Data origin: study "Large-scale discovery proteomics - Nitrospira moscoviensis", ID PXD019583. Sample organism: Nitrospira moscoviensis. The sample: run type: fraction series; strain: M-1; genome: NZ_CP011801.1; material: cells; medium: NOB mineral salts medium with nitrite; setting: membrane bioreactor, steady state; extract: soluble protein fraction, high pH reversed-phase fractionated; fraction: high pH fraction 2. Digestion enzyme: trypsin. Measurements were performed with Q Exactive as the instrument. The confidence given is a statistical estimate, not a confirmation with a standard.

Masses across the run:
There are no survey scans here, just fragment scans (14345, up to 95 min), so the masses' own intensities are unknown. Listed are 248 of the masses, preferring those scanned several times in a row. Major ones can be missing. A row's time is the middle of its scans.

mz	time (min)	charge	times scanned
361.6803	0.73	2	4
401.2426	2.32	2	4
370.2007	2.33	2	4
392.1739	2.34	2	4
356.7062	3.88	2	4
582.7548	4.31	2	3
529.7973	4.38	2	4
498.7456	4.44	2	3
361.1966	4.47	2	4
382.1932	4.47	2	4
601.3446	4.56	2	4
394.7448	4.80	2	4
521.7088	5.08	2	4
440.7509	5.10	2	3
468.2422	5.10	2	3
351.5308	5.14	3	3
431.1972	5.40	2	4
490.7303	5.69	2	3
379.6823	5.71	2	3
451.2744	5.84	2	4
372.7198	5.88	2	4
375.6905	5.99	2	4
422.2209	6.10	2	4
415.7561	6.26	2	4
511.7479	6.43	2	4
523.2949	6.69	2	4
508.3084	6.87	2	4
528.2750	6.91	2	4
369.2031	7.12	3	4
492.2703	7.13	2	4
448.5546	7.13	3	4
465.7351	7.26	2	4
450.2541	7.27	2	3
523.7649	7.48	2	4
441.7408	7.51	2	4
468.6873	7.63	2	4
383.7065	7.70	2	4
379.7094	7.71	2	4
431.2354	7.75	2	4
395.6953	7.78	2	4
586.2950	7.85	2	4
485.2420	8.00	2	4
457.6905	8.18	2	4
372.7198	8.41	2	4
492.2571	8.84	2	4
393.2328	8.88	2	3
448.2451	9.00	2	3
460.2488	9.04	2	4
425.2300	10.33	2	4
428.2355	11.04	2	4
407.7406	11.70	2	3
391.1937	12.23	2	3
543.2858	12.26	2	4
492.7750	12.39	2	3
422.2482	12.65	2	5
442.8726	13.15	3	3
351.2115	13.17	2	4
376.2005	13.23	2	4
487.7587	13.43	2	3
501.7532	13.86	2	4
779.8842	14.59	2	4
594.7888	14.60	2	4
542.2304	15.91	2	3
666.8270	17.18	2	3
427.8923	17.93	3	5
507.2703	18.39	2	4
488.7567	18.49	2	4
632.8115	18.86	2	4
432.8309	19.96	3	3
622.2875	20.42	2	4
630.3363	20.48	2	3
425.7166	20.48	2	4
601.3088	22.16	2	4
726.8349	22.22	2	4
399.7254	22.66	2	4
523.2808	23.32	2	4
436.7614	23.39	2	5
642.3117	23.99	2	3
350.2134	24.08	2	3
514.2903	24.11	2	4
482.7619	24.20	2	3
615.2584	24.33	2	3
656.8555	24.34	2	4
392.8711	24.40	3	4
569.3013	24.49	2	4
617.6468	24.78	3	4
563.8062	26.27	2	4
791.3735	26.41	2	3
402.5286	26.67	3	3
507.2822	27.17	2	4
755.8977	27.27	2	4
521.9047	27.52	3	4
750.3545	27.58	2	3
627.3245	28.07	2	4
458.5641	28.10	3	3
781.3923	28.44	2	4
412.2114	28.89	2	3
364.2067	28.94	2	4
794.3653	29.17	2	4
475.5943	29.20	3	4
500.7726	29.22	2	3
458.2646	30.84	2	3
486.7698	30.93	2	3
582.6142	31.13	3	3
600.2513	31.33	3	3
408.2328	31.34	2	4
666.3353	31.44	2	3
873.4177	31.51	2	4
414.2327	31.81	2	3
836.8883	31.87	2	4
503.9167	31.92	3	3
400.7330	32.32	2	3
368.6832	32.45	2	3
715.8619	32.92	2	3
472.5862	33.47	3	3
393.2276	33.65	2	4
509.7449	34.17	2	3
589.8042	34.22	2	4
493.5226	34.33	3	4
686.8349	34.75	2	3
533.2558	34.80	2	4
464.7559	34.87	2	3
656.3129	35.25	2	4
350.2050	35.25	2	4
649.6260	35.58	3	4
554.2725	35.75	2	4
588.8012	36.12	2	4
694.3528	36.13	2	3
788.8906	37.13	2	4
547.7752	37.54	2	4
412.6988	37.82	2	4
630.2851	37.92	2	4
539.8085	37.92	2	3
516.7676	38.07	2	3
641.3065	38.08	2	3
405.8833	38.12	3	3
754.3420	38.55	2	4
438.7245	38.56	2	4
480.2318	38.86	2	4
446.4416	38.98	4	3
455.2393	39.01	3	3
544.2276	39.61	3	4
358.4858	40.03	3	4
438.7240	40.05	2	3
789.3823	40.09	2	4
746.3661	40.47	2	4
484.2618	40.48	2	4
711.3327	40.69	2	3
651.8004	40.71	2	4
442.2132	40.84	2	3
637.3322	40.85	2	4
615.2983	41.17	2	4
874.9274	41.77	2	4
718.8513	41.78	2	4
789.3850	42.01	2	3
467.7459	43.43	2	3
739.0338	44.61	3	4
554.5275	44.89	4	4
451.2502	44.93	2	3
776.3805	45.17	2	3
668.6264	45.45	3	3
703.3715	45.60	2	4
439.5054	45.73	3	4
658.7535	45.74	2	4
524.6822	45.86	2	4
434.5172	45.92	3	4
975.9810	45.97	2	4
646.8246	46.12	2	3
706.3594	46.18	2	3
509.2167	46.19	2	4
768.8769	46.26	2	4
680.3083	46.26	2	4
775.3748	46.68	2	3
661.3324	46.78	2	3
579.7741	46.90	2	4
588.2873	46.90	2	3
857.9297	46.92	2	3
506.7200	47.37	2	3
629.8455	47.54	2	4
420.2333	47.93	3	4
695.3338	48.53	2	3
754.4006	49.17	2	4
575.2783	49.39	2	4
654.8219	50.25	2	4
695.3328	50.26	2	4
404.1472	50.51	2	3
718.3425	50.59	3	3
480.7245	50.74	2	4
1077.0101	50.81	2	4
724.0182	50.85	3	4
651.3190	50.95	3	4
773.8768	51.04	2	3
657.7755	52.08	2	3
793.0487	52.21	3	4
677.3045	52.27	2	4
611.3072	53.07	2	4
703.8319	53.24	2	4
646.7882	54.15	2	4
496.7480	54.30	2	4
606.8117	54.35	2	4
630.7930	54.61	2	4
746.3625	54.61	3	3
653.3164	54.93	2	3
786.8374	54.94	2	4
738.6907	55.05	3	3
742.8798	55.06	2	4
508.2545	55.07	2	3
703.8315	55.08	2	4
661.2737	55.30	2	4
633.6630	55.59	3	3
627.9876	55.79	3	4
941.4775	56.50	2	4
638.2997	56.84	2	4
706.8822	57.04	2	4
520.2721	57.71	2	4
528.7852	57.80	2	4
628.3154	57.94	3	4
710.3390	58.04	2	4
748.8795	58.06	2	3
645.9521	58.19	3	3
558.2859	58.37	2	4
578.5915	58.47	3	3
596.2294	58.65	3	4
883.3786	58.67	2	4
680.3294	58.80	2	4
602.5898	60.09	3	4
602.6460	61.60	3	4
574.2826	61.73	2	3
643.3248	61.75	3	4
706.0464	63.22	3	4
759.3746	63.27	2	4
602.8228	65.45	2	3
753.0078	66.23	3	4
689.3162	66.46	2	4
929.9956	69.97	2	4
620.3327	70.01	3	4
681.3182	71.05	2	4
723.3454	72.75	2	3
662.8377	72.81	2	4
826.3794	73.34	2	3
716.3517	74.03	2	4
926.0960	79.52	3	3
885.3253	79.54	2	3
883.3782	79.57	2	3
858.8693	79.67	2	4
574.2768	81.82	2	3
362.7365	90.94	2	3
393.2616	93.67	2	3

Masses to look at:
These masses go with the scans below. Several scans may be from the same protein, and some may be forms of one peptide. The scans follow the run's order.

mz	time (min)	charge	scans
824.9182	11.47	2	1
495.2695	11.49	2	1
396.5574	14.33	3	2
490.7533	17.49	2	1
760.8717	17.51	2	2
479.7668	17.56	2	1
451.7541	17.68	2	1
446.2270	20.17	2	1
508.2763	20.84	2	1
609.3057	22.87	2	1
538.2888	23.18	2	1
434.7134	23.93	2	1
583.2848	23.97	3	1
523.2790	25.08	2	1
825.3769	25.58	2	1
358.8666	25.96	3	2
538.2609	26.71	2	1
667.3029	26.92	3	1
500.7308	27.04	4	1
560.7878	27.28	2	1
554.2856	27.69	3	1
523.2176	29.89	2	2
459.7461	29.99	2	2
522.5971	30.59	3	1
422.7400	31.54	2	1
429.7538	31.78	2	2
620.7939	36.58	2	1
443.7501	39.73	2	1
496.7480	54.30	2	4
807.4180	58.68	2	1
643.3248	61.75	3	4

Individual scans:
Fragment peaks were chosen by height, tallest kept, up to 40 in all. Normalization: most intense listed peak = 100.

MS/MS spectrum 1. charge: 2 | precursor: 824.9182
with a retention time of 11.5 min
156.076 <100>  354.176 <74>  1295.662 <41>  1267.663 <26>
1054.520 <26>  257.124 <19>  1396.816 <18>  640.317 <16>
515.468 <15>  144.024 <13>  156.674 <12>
Annotated peaks: 156.076 [y1], 257.124 [y2], 354.176 [y3], 1054.520 [b9], 1267.663 [a11], 1295.662 [b11]
Candidates:
* KETARPQQDLQPTH (prob. 0.90)
From: Threonine--tRNA ligase (thrS, A0A0K2G831)

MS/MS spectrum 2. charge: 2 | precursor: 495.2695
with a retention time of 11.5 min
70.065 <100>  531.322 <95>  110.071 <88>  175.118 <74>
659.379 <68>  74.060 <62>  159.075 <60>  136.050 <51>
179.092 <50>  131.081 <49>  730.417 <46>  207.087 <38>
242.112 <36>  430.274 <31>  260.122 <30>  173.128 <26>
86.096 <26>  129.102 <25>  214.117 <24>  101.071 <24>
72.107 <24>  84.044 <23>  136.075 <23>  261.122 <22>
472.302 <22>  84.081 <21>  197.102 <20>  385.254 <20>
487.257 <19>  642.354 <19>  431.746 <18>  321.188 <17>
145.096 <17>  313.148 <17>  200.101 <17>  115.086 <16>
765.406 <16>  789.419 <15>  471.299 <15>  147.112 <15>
Annotated peaks: 74.060 [a1], 84.044 [imm(Q-NH3)], 86.096 [imm(L/I)], 101.071 [imm(Q)], 131.081 [a2], 159.075 [b2], 175.118 [y1], 200.101 [AQ internal], 242.112 [b3-H2O], 260.122 [b3], 313.148 [b4-H2O], 321.188 [y6-H2O²⁺], 430.274 [y4], 531.322 [y5], 642.354 [y6-NH3], 659.379 [y6], 730.417 [y7]
Candidates:
* TGTAQTAALR (prob. 0.99)
From: Penicillin-binding protein 2 (mrdA, A0A0K2G8K4)

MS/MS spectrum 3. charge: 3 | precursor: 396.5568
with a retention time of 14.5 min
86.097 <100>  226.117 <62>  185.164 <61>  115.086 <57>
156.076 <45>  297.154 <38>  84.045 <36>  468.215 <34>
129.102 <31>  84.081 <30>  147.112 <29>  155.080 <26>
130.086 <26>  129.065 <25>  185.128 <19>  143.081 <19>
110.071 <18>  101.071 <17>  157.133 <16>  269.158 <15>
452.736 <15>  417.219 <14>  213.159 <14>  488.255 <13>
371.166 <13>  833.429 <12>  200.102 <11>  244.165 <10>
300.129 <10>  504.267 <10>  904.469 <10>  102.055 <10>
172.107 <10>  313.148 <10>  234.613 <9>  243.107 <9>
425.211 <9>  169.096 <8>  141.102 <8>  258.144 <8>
Annotated peaks: 84.045 [imm(E-H2O)], 84.081 [imm(K-NH3)], 86.097 [imm(L/I)], 102.055 [imm(E)], 129.102 [y1-H2O], 130.086 [y1-NH3], 147.112 [y1], 185.164 [a2], 213.159 [b2], 258.144 [y2-H2O], 417.219 [y7²⁺], 452.736 [y8²⁺], 488.255 [y9²⁺], 504.267 [y4], 833.429 [y7], 904.469 [y8]
Candidates:
* VLAASNKDLEK (prob. 0.99)
From: Nitrogen assimilation regulatory protein NtrX (ntrX, A0A0K2G9K9)
Likely also present: AGAPGAAPQPAGSH/3 at m/z 396.86, with 129.065 [b2], 156.076 [y1], 200.102 [b3], 243.107 [y2], 297.154 [b4], 300.129 [y3], 371.166 [y4], 425.211 [b6], 468.215 [y5]

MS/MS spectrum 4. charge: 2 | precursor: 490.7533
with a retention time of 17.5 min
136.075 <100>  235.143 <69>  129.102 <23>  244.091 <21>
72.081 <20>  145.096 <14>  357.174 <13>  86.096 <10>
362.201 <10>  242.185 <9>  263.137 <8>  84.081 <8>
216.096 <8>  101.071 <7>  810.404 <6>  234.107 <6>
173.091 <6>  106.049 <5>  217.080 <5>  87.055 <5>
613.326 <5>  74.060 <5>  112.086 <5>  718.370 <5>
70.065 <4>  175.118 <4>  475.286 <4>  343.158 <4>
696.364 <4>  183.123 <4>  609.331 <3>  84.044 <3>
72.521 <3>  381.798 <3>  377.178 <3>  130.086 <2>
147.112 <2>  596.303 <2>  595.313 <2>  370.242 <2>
Annotated peaks: 72.081 [imm(V)], 84.044 [imm(E-H2O)], 84.081 [imm(K-NH3)], 86.096 [imm(L/I)], 87.055 [imm(N)], 101.071 [imm(Q)], 106.049 [y1], 136.075 [imm(Y)], 216.096 [y2-H2O], 217.080 [y2-NH3], 234.107 [y2], 235.143 [a2], 242.185 [LK internal], 244.091 [NE internal], 263.137 [b2], 343.158 [VNE internal], 357.174 [NEL internal], 362.201 [y3], 370.242 [LKQ internal], 377.178 [b3], 475.286 [y4], 718.370 [y6]
Candidates:
* YVNELKQS (prob. 0.99)
From: Peptidase M48 domain-containing protein (NITMOv2_1069, A0A0K2G986)

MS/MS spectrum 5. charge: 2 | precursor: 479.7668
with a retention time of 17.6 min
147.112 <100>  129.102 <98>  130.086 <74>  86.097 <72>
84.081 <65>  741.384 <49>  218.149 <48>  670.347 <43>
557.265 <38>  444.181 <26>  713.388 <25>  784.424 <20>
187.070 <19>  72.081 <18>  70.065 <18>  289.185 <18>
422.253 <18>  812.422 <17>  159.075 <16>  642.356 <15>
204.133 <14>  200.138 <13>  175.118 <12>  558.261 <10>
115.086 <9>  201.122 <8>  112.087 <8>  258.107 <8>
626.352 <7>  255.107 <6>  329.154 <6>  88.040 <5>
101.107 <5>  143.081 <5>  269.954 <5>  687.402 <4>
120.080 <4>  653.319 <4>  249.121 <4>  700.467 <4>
Annotated peaks: 84.081 [imm(K-NH3)], 86.097 [imm(L/I)], 88.040 [a1], 101.107 [imm(K)], 112.087 [imm(R-NH3)], 115.086 [AA-CO internal], 129.102 [y1-H2O], 130.086 [y1-NH3], 143.081 [AA internal], 147.112 [y1], 200.138 [y2-H2O], 201.122 [y2-NH3], 218.149 [y2], 255.107 [b2-NH3], 289.185 [y3], 329.154 [b3], 422.253 [y8²⁺], 444.181 [b4], 557.265 [b5], 642.356 [a6], 653.319 [b6-NH3], 670.347 [b6], 687.402 [y7], 713.388 [a7], 741.384 [b7], 784.424 [a8], 812.422 [b8]
Candidates:
* DRGDLLAAK (prob. 0.99)
From: Threonine--tRNA ligase (thrS, A0A0K2G831)

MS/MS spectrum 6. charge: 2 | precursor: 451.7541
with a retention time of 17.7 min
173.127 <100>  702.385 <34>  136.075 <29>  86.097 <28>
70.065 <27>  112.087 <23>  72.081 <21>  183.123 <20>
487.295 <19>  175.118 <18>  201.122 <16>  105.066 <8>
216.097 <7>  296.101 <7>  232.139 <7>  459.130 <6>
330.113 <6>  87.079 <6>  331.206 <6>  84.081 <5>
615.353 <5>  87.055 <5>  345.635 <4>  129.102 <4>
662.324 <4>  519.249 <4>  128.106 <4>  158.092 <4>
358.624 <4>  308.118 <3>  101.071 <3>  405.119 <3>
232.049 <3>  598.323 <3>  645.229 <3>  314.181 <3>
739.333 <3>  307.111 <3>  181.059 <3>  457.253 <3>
Annotated peaks: 72.081 [imm(V)], 86.097 [imm(L/I)], 101.071 [imm(Q)], 112.087 [imm(R-NH3)], 158.092 [y1-NH3], 173.127 [a2], 175.118 [y1], 201.122 [b2], 216.097 [SQ internal], 314.181 [y3-NH3], 331.206 [y3], 487.295 [y5], 598.323 [y6-NH3], 615.353 [y6], 702.385 [y7]
Candidates:
* SISQGVGVR (prob. 0.99)
From: Putative peptidase (tldD, A0A0K2GAC9)

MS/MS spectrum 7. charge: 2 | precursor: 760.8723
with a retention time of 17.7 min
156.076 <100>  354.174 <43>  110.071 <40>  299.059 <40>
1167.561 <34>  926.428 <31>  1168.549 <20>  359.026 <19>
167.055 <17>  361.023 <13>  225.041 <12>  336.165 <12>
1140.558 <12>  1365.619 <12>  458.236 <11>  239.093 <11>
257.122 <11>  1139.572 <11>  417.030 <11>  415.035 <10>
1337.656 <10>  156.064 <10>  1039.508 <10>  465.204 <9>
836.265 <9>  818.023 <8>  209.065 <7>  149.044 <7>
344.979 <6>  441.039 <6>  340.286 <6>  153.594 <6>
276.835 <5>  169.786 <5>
Relative to scan 1, the neutral mass is about 128.09 Da lighter. Recurring here: that scan's y1, y2 and y3. Shifted by that mass: scan 1's b9 to 926.428 (b8 here), b11 to 1167.561 (b10 here).
Annotated peaks: 110.071 [imm(H)], 156.076 [y1], 257.122 [y2], 336.165 [y3-H2O], 354.174 [y3], 458.236 [b4], 465.204 [y4-NH3], 926.428 [b8], 1039.508 [b9], 1139.572 [a10], 1167.561 [b10]
Candidates:
* ETARPQQDLQPTH (prob. 0.99)
From: Threonine--tRNA ligase (thrS, A0A0K2G831)

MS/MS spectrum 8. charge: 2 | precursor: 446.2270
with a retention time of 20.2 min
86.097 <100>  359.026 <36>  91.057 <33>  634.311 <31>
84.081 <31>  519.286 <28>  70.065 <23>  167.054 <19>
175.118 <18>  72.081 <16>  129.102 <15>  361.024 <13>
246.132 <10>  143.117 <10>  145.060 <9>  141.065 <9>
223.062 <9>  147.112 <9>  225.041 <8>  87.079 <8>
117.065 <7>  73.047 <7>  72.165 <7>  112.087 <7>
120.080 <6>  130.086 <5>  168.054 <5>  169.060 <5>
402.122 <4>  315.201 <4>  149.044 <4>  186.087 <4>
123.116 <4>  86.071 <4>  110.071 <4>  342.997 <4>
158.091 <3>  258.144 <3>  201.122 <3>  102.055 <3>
Annotated peaks: 86.097 [imm(L/I)], 112.087 [imm(R-NH3)], 117.065 [a2], 145.060 [b2], 158.091 [y1-NH3], 175.118 [y1], 258.144 [b3], 519.286 [y5], 634.311 [y6]
Candidates:
* SGLDGSSIR (prob. 0.98)
From: Glutamine synthetase (glnA, A0A0K2G9R8)

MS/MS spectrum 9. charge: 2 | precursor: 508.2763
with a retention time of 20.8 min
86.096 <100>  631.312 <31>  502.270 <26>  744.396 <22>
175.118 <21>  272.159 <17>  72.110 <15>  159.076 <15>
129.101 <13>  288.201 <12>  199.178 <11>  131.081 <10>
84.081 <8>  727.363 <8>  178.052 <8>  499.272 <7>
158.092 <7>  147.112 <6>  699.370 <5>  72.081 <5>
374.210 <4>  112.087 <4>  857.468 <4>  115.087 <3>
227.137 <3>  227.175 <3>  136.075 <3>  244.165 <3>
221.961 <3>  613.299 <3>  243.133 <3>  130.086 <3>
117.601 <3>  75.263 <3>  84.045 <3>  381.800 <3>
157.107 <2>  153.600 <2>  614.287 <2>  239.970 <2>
Annotated peaks: 84.045 [imm(E-H2O)], 86.096 [imm(L/I)], 112.087 [imm(R-NH3)], 131.081 [a2], 157.107 [y1-H2O], 158.092 [y1-NH3], 159.076 [b2], 175.118 [y1], 199.178 [II-CO internal], 227.175 [II internal], 243.133 [IE internal], 244.165 [a3], 272.159 [b3], 374.210 [y3], 499.272 [precursor-H2O²⁺], 502.270 [y5], 613.299 [y6-H2O], 614.287 [y6-NH3], 631.312 [y6], 727.363 [y7-NH3], 744.396 [y7]
Candidates:
* SAIIEGAAQR (prob. 0.99)
From: Copper/silver efflux system, membrane component (cusA, A0A0K2GEE0)

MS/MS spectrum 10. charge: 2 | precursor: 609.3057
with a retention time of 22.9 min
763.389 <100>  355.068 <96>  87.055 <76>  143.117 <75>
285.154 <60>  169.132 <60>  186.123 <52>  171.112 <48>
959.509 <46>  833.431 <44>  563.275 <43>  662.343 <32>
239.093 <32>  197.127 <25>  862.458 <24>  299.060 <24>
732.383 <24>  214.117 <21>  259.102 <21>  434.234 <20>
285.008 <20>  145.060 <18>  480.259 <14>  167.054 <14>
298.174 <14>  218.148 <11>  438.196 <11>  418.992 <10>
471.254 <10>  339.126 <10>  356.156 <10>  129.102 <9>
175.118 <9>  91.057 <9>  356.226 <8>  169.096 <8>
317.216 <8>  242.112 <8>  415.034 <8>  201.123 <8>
Annotated peaks: 87.055 [imm(N)], 145.060 [b2], 175.118 [y1], 259.102 [b3], 298.174 [PVT internal], 339.126 [b4-NH3], 356.156 [b4], 434.234 [y4], 438.196 [b5-NH3], 471.254 [y9-H2O²⁺], 480.259 [y9²⁺], 563.275 [y5], 662.343 [y6], 763.389 [y7], 862.458 [y8], 959.509 [y9]
Candidates:
* SGNPVTVETTGR (prob. 0.99)
From: Chorismate synthase (aroC, A0A0K2GA01)
Likely also present: AVNVTGTEQVAK/2 at m/z 608.83, with 171.112 [b2], 218.148 [y2], 285.154 [b3], 317.216 [y3], 732.383 [y7], 833.431 [y8]

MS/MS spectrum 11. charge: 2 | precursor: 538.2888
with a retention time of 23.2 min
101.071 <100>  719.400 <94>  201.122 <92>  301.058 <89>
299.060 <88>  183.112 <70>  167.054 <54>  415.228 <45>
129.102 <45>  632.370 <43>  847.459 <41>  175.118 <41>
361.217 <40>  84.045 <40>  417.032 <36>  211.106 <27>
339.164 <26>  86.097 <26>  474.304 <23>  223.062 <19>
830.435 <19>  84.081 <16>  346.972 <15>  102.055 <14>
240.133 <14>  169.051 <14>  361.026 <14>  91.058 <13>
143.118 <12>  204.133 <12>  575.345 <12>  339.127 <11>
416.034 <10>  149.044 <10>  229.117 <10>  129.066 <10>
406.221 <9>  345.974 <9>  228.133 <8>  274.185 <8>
Annotated peaks: 84.045 [imm(E-H2O)], 86.097 [imm(L/I)], 101.071 [imm(Q)], 102.055 [a1], 175.118 [y1], 201.122 [a2], 211.106 [b2-H2O], 228.133 [VQ internal], 229.117 [b2], 274.185 [y2], 339.164 [b3-H2O], 361.217 [y3], 415.228 [y8-H2O²⁺], 474.304 [y4], 575.345 [y5], 632.370 [y6], 719.400 [y7], 830.435 [y8-NH3], 847.459 [y8]
Candidates:
* EVQSGTLSVR (prob. 0.99)
From: Threonine--tRNA ligase (thrS, A0A0K2G831)

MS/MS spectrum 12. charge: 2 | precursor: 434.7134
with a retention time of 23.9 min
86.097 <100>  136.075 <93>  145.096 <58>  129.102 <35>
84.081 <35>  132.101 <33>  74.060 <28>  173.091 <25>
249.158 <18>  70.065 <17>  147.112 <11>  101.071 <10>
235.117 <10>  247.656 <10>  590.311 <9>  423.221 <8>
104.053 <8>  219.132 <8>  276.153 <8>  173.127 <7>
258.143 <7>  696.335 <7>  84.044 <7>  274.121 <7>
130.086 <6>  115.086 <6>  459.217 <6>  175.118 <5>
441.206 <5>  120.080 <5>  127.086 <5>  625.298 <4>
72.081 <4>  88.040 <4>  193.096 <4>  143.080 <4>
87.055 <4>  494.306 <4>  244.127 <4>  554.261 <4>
Annotated peaks: 74.060 [a1], 84.044 [imm(E-H2O)], 84.081 [imm(K-NH3)], 104.053 [imm(M)], 120.080 [imm(F)], 129.102 [y1-H2O], 130.086 [y1-NH3], 145.096 [a2], 147.112 [y1], 173.091 [b2], 244.127 [b3], 258.143 [y2-H2O], 274.121 [AAM internal], 276.153 [y2], 423.221 [y3], 554.261 [y4], 625.298 [y5], 696.335 [y6]
Candidates:
* TAAAMFEK (prob. 0.99)
From: Peptidase M48 domain-containing protein (NITMOv2_1069, A0A0K2G986)

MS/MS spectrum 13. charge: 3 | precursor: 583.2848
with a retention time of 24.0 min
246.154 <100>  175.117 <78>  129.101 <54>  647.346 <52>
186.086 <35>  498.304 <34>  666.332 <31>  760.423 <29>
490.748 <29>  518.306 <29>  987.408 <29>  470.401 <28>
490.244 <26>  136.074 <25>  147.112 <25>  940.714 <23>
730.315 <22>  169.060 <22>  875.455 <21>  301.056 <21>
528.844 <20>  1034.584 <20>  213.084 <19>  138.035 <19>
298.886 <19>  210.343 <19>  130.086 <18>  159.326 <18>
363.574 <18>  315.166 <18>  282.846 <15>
Annotated peaks: 175.117 [y1], 315.166 [y5-H2O²⁺], 518.306 [y4], 647.346 [y5], 730.315 [b6], 760.423 [y6], 875.455 [y7], 987.408 [b9]
Candidates:
* MDRTPEAADIEQSKR isolated at M+1 (prob. 0.90)
From: Putative Trehalose-phosphatase (NITMOv2_2495, A0A0K2GD95)

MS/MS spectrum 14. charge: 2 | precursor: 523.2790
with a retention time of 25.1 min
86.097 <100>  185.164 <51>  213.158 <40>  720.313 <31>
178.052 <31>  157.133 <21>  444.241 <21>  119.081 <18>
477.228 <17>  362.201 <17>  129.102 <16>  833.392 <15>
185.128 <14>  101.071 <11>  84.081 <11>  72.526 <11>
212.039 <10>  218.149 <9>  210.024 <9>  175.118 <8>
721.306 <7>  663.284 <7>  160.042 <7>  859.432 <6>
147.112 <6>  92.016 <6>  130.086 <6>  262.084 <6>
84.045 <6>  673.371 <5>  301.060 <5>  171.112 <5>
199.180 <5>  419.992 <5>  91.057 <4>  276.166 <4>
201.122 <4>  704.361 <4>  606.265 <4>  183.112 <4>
Annotated peaks: 84.045 [imm(E-H2O)], 84.081 [imm(K-NH3)], 86.097 [imm(L/I)], 129.102 [y1-H2O], 130.086 [y1-NH3], 147.112 [y1], 171.112 [IG internal], 185.164 [a2], 213.158 [b2], 362.201 [y4], 477.228 [y5], 606.265 [y6], 663.284 [y7], 720.313 [y8], 833.392 [y9]
Candidates:
* VLIGGEN[Deamidated]GTGK (prob. 0.99)
From: Nitrogen assimilation regulatory protein NtrX (ntrX, A0A0K2G9K9)

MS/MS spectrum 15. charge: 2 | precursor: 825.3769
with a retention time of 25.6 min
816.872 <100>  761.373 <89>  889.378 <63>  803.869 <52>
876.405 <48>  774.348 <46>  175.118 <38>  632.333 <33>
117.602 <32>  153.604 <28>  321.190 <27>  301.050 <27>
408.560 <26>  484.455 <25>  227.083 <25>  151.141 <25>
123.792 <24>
Annotated peaks: 175.118 [y1], 632.333 [y6], 761.373 [y7], 774.348 [b7], 876.405 [y8], 889.378 [b8]
Candidates:
* RGSLNMDDEGTPTTR (prob. 0.90)
From: Putative peptidase (tldD, A0A0K2GAC9)

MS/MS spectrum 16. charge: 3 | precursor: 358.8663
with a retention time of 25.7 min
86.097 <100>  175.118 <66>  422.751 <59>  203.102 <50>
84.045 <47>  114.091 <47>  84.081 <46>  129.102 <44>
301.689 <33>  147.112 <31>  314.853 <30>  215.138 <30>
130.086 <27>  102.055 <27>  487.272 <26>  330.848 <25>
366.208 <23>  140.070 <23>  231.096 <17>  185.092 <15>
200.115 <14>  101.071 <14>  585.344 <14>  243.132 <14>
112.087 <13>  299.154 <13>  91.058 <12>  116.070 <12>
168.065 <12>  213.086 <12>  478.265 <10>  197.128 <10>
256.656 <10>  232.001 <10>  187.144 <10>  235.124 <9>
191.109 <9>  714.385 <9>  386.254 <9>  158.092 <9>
Annotated peaks: 84.045 [imm(E-H2O)], 86.097 [imm(L/I)], 102.055 [imm(E)], 112.087 [imm(R-NH3)], 158.092 [y1-NH3], 175.118 [y1], 203.102 [a2], 213.086 [b2-H2O], 215.138 [EL-CO internal], 231.096 [b2], 243.132 [EL internal], 301.689 [y5²⁺], 366.208 [y6²⁺], 422.751 [y7²⁺], 478.265 [y8-H2O²⁺], 487.272 [y8²⁺], 585.344 [y5-NH3], 714.385 [y6-NH3]
Candidates:
* TELESALRR (prob. 0.99)
From: Beta sliding clamp (dnaN, A0A0K2G663)

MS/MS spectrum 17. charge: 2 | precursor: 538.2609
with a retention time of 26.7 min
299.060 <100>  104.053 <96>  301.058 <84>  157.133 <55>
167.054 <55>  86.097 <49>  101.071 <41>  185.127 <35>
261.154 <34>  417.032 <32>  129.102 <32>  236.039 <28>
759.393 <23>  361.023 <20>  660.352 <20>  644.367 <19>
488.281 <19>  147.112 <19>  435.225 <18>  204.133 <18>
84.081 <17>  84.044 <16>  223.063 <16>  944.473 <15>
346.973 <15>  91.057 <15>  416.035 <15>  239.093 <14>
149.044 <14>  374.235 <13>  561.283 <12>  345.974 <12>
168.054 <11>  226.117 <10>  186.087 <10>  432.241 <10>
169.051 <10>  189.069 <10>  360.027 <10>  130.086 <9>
Annotated peaks: 84.044 [imm(Q-NH3)], 84.081 [imm(K-NH3)], 86.097 [imm(L/I)], 101.071 [imm(Q)], 104.053 [imm(M)], 129.102 [y1-H2O], 130.086 [y1-NH3], 147.112 [y1], 189.069 [b2], 204.133 [y2], 261.154 [y3], 374.235 [y4], 435.225 [y9-H2O²⁺], 488.281 [y5], 644.367 [y7], 759.393 [y8], 944.473 [y10]
Candidates:
* MGQDGVNLGGK (prob. 0.99)
From: Glutamine synthetase (glnA, A0A0K2G9R8)

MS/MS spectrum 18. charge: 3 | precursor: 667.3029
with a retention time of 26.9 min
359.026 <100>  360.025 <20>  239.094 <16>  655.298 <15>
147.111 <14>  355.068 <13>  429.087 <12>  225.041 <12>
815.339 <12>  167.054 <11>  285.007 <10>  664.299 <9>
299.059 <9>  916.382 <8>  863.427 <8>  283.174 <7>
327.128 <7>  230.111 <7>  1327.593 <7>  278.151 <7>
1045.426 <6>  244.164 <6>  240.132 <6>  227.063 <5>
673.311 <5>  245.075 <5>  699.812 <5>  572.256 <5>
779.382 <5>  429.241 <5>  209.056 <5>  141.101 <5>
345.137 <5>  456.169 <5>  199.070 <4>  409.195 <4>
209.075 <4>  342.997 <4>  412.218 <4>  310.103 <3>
Annotated peaks: 147.111 [y1], 227.063 [b2-H2O], 230.111 [TGA internal], 245.075 [b2], 278.151 [y2], 283.174 [PGK internal], 327.128 [DTQ-H2O internal], 345.137 [DTQ internal], 409.195 [y3], 412.218 [PGKE internal], 429.241 [TQKA internal], 456.169 [b4-H2O], 572.256 [y4], 655.298 [b6-H2O], 664.299 [y12²⁺], 673.311 [b6], 699.812 [y13²⁺], 815.339 [y7], 916.382 [y8], 1045.426 [y9], 1327.593 [y12]
Candidates:
* EDTQKAPGKETGADYMMK (prob. 0.99)
From: Penicillin-binding protein activator LpoB (NITMOv2_3177, A0A0K2GF46)

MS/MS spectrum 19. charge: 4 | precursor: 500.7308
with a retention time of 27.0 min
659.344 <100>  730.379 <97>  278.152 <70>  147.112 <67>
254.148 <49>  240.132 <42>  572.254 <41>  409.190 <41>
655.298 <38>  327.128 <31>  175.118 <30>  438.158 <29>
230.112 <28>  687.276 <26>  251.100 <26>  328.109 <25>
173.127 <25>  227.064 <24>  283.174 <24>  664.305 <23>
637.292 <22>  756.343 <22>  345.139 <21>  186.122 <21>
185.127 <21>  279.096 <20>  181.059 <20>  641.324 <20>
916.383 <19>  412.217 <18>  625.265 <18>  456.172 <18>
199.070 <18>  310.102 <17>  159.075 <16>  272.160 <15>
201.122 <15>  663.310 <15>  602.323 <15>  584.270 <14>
Same neutral mass as scan 18, in a different charge state and at about the same time. Shared peaks include scan 18's y1, y2, y3, y4, y8 and y12²⁺.
Annotated peaks: 147.112 [y1], 227.064 [b2-H2O], 230.112 [TGA internal], 278.152 [y2], 283.174 [PGK internal], 327.128 [DTQ-H2O internal], 328.109 [b3-H2O], 345.139 [DTQ internal], 409.190 [y3], 412.217 [PGKE internal], 456.172 [b4-H2O], 572.254 [y4], 655.298 [b6-H2O], 664.305 [y12²⁺], 687.276 [y5], 916.383 [y8]
Candidates:
* EDTQKAPGKETGADYMMK (prob. 0.90)
From: Penicillin-binding protein activator LpoB (NITMOv2_3177, A0A0K2GF46)
Likely also present: ASLAGANLER/2 at m/z 501.27, with 159.075 [b2], 175.118 [y1], 272.160 [b3], 602.323 [y5], 659.344 [y6], 730.379 [y7]

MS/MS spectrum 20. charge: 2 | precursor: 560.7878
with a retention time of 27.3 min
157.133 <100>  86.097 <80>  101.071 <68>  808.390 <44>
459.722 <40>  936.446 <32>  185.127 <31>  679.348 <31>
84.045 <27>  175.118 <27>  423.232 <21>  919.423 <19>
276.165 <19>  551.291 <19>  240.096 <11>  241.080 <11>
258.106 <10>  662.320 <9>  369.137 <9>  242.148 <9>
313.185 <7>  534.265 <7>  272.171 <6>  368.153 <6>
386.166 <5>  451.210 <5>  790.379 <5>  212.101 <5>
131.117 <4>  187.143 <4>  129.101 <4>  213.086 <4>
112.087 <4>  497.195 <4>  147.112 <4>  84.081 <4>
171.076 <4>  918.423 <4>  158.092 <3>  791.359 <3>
Annotated peaks: 84.045 [imm(E-H2O)], 86.097 [imm(L/I)], 101.071 [imm(Q)], 112.087 [imm(R-NH3)], 157.133 [a2], 158.092 [y1-NH3], 175.118 [y1], 185.127 [b2], 240.096 [QE-H2O internal], 242.148 [LQ internal], 258.106 [QE internal], 276.165 [y2], 313.185 [b3], 368.153 [QEQ-H2O internal], 386.166 [QEQ internal], 423.232 [y3], 459.722 [y7-H2O²⁺], 534.265 [y4-NH3], 551.291 [y4], 662.320 [y5-NH3], 679.348 [y5], 790.379 [y6-H2O], 791.359 [y6-NH3], 808.390 [y6], 919.423 [y7-NH3], 936.446 [y7]
Candidates:
* ALQEQQFTR (prob. 0.99)
From: Nitrogen assimilation regulatory protein NtrX (ntrX, A0A0K2G9K9)

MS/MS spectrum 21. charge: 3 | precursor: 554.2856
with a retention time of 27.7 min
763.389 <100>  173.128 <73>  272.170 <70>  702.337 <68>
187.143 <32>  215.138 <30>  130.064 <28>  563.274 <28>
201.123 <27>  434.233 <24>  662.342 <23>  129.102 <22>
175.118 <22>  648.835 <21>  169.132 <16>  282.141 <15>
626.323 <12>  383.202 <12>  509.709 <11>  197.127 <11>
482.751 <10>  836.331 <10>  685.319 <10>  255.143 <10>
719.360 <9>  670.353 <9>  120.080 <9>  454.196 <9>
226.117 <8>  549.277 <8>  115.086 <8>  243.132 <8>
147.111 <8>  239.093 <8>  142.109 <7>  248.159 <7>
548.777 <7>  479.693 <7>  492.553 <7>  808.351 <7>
Relative to scan 10, this peptide measures about 443.24 Da heavier. The peaks in common include scan 10's y1, y4, y5, y6 and y7. Moved by the same mass: that scan's b3 to 702.337 (b7 here).
Annotated peaks: 169.132 [PV-CO internal], 173.128 [a2], 175.118 [y1], 197.127 [PV internal], 201.123 [b2], 282.141 [y5²⁺], 434.233 [y4], 563.274 [y5], 662.342 [y6], 702.337 [b7], 763.389 [y7]
Candidates:
* SIDKSGNPVTVETTGR (prob. 0.90)
From: Chorismate synthase (aroC, A0A0K2GA01)

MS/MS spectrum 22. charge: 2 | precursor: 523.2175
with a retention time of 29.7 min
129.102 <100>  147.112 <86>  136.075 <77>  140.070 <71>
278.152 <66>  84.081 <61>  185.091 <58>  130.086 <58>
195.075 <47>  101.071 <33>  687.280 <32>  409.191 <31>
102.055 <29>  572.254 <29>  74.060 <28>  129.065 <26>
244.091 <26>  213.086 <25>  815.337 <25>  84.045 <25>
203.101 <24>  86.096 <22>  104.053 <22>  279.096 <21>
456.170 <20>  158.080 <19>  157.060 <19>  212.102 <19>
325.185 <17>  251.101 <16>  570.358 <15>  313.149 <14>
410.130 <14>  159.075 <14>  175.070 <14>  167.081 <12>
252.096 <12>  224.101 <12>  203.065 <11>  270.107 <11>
Compared with scan 18, this peptide measures about 954.47 Da lighter. Shared peaks include that scan's y1, y2, y3, y4 and y7.
Annotated peaks: 74.060 [imm(T)], 84.045 [imm(E-H2O)], 84.081 [imm(K-NH3)], 101.071 [GA-CO internal], 102.055 [a1], 104.053 [imm(M)], 129.065 [GA internal], 129.102 [y1-H2O], 130.086 [y1-NH3], 136.075 [imm(Y)], 147.112 [y1], 159.075 [TG internal], 203.101 [a2], 213.086 [b2-H2O], 244.091 [GAD internal], 251.101 [DY-CO internal], 270.107 [b3-H2O], 278.152 [y2], 279.096 [DY internal], 409.191 [y3], 456.170 [b5-H2O], 572.254 [y4], 687.280 [y5], 815.337 [y7]
Candidates:
* ETGADYMMK (prob. 0.99)
From: Penicillin-binding protein activator LpoB (NITMOv2_3177, A0A0K2GF46)

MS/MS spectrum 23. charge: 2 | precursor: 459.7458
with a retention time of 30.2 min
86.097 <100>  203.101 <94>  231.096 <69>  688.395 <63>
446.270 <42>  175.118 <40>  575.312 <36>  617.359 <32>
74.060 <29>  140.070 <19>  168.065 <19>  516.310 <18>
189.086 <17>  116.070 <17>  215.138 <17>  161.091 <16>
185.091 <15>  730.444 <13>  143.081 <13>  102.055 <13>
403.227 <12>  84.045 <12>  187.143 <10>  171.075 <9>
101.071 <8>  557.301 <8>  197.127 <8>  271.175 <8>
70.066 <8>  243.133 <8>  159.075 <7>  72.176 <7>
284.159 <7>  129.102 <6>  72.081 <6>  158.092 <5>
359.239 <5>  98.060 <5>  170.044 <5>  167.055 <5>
Annotated peaks: 74.060 [a1], 84.045 [imm(E-H2O)], 86.097 [imm(L/I)], 102.055 [imm(E)], 158.092 [y1-NH3], 159.075 [SA internal], 175.118 [y1], 203.101 [a2], 215.138 [EL-CO internal], 231.096 [b2], 243.133 [EL internal], 271.175 [y2-NH3], 359.239 [y3], 446.270 [y4], 557.301 [y5-H2O], 575.312 [y5], 688.395 [y6]
Candidates:
* TELESALR (prob. 0.99)
From: Beta sliding clamp (dnaN, A0A0K2G663)
Likely also present: STLTIVER/2 at m/z 459.76, with 189.086 [b2], 403.227 [y3], 516.310 [y4], 617.359 [y5], 730.444 [y6]

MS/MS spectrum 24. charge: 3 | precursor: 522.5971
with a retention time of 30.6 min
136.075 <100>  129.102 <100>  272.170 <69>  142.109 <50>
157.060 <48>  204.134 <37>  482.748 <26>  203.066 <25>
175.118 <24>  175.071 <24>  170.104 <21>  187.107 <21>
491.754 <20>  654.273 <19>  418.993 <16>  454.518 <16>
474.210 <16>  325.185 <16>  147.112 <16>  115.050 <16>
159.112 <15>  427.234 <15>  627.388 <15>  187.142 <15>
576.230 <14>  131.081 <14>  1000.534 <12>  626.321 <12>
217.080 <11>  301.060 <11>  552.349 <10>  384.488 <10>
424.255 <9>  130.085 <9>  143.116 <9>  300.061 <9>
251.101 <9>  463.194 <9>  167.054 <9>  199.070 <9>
Annotated peaks: 159.112 [a2], 175.118 [y1], 187.107 [b2]
Candidates:
* VSESVSM[Oxidation]EEGIVKR (prob. 0.60)
From: Putative peptidase (tldD, A0A0K2GAC9), if the peptide is right

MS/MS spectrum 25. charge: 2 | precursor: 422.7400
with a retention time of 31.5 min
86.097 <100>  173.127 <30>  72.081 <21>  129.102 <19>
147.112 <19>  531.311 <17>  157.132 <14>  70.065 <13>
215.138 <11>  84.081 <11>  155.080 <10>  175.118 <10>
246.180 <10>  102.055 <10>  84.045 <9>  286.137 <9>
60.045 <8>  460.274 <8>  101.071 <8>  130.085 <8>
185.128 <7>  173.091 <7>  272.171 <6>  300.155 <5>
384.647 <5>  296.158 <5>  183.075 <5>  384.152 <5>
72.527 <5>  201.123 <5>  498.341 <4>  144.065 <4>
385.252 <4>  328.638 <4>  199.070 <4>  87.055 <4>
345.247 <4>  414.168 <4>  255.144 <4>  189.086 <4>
Annotated peaks: 72.081 [imm(V)], 84.045 [imm(E-H2O)], 84.081 [imm(K-NH3)], 86.097 [imm(L/I)], 102.055 [a1], 129.102 [y1-H2O], 130.085 [y1-NH3], 147.112 [y1], 157.132 [AL-CO internal], 173.091 [a2], 183.075 [b2-H2O], 185.128 [AL internal], 246.180 [y2], 286.137 [ADV internal], 296.158 [b3-H2O], 300.155 [LAD internal], 345.247 [y3], 460.274 [y4], 531.311 [y5]
Candidates:
* EALADVVK (prob. 0.99)
From: Penicillin-binding protein 2 (mrdA, A0A0K2G8K4)

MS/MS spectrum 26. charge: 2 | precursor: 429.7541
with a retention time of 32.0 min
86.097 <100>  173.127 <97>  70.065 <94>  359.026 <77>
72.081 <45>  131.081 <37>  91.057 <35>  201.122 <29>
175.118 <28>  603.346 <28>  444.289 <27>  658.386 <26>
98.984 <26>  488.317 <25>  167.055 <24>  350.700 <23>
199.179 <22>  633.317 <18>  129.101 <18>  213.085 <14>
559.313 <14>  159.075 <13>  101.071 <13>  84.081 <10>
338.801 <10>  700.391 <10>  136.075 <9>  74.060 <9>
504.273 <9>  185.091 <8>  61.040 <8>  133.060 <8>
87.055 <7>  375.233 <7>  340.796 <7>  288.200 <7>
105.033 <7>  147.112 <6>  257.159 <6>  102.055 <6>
Annotated peaks: 72.081 [imm(V)], 74.060 [a1], 86.097 [imm(L/I)], 173.127 [a2], 175.118 [y1], 201.122 [b2], 257.159 [y2-NH3], 444.289 [y4], 559.313 [y5], 658.386 [y6]
Candidates:
* TVVDGIVR (prob. 0.98)
From: NADH-quinone oxidoreductase, membrane subunit L (nuoL, A0A0K2G6W3)

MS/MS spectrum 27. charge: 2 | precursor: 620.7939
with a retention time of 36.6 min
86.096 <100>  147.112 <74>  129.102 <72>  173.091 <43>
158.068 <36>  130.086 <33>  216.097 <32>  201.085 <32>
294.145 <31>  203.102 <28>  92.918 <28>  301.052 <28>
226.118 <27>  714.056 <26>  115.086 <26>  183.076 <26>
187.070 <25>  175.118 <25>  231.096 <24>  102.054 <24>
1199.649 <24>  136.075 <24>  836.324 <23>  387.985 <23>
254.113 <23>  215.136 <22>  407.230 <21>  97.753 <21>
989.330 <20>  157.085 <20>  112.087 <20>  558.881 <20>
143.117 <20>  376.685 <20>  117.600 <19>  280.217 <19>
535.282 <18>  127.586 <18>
Annotated peaks: 86.096 [imm(L/I)], 102.054 [a1], 129.102 [y1-H2O], 130.086 [y1-NH3], 147.112 [y1], 173.091 [a2], 183.076 [b2-H2O], 201.085 [b2], 254.113 [b3-H2O], 294.145 [y2], 407.230 [y3], 535.282 [y4]
Candidates:
* EAAGTFEQLM[Oxidation]K (prob. 0.99)
From: Peptidase M48 domain-containing protein (NITMOv2_1069, A0A0K2G986)

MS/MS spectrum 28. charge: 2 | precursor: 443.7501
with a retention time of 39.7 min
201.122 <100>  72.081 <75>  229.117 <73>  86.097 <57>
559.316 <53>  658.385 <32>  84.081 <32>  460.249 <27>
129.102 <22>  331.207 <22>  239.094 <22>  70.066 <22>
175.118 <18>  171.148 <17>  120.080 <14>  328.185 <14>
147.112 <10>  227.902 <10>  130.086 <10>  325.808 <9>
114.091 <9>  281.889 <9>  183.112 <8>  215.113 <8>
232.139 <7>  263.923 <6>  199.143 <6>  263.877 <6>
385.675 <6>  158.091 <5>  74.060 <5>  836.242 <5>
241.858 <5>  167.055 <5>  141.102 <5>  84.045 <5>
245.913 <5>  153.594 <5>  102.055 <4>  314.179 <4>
Annotated peaks: 72.081 [imm(V)], 84.045 [imm(E-H2O)], 86.097 [imm(L/I)], 102.055 [imm(E)], 158.091 [y1-NH3], 171.148 [VV-CO internal], 175.118 [y1], 199.143 [VV internal], 201.122 [a2], 215.113 [y2-NH3], 229.117 [b2], 232.139 [y2], 314.179 [y3-NH3], 328.185 [b3], 331.207 [y3], 460.249 [y4], 559.316 [y5], 658.385 [y6]
Candidates:
* DLVVEVGR (prob. 0.99)
From: Peptidase M48 domain-containing protein (NITMOv2_1069, A0A0K2G986)

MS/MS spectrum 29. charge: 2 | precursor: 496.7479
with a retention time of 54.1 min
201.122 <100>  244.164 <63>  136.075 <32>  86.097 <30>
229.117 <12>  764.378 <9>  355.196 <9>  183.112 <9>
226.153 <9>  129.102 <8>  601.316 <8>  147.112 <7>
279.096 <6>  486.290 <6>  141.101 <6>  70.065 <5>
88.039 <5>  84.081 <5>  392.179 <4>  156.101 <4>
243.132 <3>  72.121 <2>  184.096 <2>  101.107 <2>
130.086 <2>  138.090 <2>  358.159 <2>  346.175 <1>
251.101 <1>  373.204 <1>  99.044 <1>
Annotated peaks: 70.065 [imm(P)], 84.081 [imm(K-NH3)], 86.097 [imm(L/I)], 88.039 [a1], 101.107 [imm(K)], 129.102 [y1-H2O], 130.086 [y1-NH3], 136.075 [imm(Y)], 147.112 [y1], 201.122 [a2], 226.153 [y2-H2O], 229.117 [b2], 243.132 [LE internal], 244.164 [y2], 251.101 [YD-CO internal], 279.096 [YD internal], 355.196 [y3-H2O], 358.159 [DLE internal], 373.204 [y3], 392.179 [b3], 486.290 [y4], 601.316 [y5], 764.378 [y6]
Candidates:
* DLYDLEPK (prob. 0.99)
From: Glutamine synthetase (glnA, A0A0K2G9R8)

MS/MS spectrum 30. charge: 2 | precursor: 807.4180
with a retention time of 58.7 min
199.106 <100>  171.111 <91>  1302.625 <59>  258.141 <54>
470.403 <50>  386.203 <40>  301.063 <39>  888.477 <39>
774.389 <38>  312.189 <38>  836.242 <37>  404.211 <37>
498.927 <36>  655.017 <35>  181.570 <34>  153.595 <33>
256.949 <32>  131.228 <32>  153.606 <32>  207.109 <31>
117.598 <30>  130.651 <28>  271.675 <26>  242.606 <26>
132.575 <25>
Annotated peaks: 171.111 [a2], 199.106 [b2], 258.141 [y2-NH3], 312.189 [b3], 386.203 [y3-H2O], 404.211 [y3], 774.389 [y6]
Candidates:
* TPISAEQLEQIEQK (prob. 0.90)
From: AMP nucleosidase (NITMOv2_4287, A0A0K2GIH1)

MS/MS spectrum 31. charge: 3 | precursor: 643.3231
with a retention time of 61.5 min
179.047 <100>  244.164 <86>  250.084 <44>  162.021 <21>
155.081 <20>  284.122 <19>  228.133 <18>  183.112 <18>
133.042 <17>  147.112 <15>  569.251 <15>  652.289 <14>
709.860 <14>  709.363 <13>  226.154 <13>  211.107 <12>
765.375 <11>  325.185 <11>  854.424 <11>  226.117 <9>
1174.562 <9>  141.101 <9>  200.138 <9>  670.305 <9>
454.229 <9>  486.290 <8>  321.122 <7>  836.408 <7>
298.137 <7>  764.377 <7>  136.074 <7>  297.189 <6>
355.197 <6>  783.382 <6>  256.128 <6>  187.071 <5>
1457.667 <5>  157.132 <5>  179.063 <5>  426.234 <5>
Relative to scan 29, the neutral mass is about 935.47 Da heavier. Shared peaks include scan 29's y1, y2, y4 and y6.
Annotated peaks: 136.074 [imm(Y)], 147.112 [y1], 200.138 [a2], 211.107 [b2-NH3], 226.154 [y2-H2O], 228.133 [b2], 244.164 [y2], 284.122 [PGE internal], 297.189 [a3], 298.137 [EPA internal], 325.185 [b3], 355.197 [y3-H2O], 426.234 [PAEK internal], 486.290 [y4], 709.363 [y12²⁺], 709.860 [y12²⁺ isotope], 764.377 [y6], 765.375 [y13-NH3²⁺]
Candidates:
* INPGEPAEKDLYDLEPK (prob. 0.90)
From: Glutamine synthetase (glnA, A0A0K2G9R8)

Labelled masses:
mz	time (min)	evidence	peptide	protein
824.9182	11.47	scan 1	KETARPQQDLQPTH	thrS
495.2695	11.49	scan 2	TGTAQTAALR	mrdA
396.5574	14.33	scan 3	VLAASNKDLEK	ntrX
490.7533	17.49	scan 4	YVNELKQS	Peptidase M48 domain-containing protein (A0A0K2G986)
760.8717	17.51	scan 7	ETARPQQDLQPTH	thrS
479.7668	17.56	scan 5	DRGDLLAAK	thrS
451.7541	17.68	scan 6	SISQGVGVR	tldD
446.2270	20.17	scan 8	SGLDGSSIR	glnA
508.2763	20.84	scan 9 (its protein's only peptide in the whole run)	SAIIEGAAQR	cusA (rests on one peptide)
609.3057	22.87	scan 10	SGNPVTVETTGR	aroC
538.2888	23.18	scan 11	EVQSGTLSVR	thrS
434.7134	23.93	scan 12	TAAAMFEK	Peptidase M48 domain-containing protein (A0A0K2G986)
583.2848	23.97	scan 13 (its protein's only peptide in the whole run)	MDRTPEAADIEQSKR isolated at M+1	Putative Trehalose-phosphatase (A0A0K2GD95) (rests on one peptide)
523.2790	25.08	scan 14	VLIGGEN[Deamidated]GTGK	ntrX
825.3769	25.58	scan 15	RGSLNMDDEGTPTTR	tldD
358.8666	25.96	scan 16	TELESALRR	dnaN
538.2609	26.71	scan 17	MGQDGVNLGGK	glnA
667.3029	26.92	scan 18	EDTQKAPGKETGADYMMK	Penicillin-binding protein activator LpoB (A0A0K2GF46)
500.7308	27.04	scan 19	EDTQKAPGKETGADYMMK	Penicillin-binding protein activator LpoB (A0A0K2GF46)
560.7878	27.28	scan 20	ALQEQQFTR	ntrX
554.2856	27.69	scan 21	SIDKSGNPVTVETTGR	aroC
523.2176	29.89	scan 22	ETGADYMMK	Penicillin-binding protein activator LpoB (A0A0K2GF46)
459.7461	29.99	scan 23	TELESALR	dnaN
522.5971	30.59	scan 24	VSESVSM[Oxidation]EEGIVKR (uncertain)	tldD, if the peptide is right
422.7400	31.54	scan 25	EALADVVK	mrdA
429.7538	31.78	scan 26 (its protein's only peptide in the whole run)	TVVDGIVR	nuoL (rests on one peptide)
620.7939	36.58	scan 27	EAAGTFEQLM[Oxidation]K	Peptidase M48 domain-containing protein (A0A0K2G986)
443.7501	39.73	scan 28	DLVVEVGR	Peptidase M48 domain-containing protein (A0A0K2G986)
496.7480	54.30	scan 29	DLYDLEPK	glnA
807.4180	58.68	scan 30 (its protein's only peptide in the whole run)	TPISAEQLEQIEQK	AMP nucleosidase (A0A0K2GIH1) (rests on one peptide)
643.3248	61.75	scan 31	INPGEPAEKDLYDLEPK	glnA

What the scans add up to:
- Scans 1, 5, 7 and 11: 4 peptides of Threonine--tRNA ligase (thrS, A0A0K2G831). These scans cover residues 30-38, 600-609 and 630-643 of its 643 residues.
- Scans 2 and 25: 2 peptides of Penicillin-binding protein 2 (mrdA, A0A0K2G8K4). These scans cover residues 507-514 and 532-541 of its 622 residues.
- Scans 3, 14 and 20: 3 peptides of Nitrogen assimilation regulatory protein NtrX (ntrX, A0A0K2G9K9). These scans cover residues 164-174, 255-263 and 276-286 of its 464 residues.
- Scans 4, 12, 27 and 28: 4 peptides of Peptidase M48 domain-containing protein (NITMOv2_1069, A0A0K2G986). These scans cover residues 235-245, 301-308, 318-325 and 413-420 of its 420 residues.
- Scans 6 and 15: 2 peptides of Putative peptidase (tldD, A0A0K2GAC9). These scans cover residues 75-83 and 318-332 of its 494 residues. Scan 24 may belong here too.
- Scans 8, 17, 29 and 31: 4 peptides of Glutamine synthetase (glnA, A0A0K2G9R8). These scans cover residues 48-56, 161-171 and 386-402 of its 469 residues.
- Scans 10 and 21: 2 peptides of Chorismate synthase (aroC, A0A0K2GA01). These scans cover residues 304-319 of its 386 residues.
- Scans 16 and 23: 2 peptides of Beta sliding clamp (dnaN, A0A0K2G663). These scans cover residues 270-278 of its 375 residues.
- Scans 18, 19 and 22: 2 peptides of Penicillin-binding protein activator LpoB (NITMOv2_3177, A0A0K2GF46). These scans cover residues 135-152 of its 203 residues.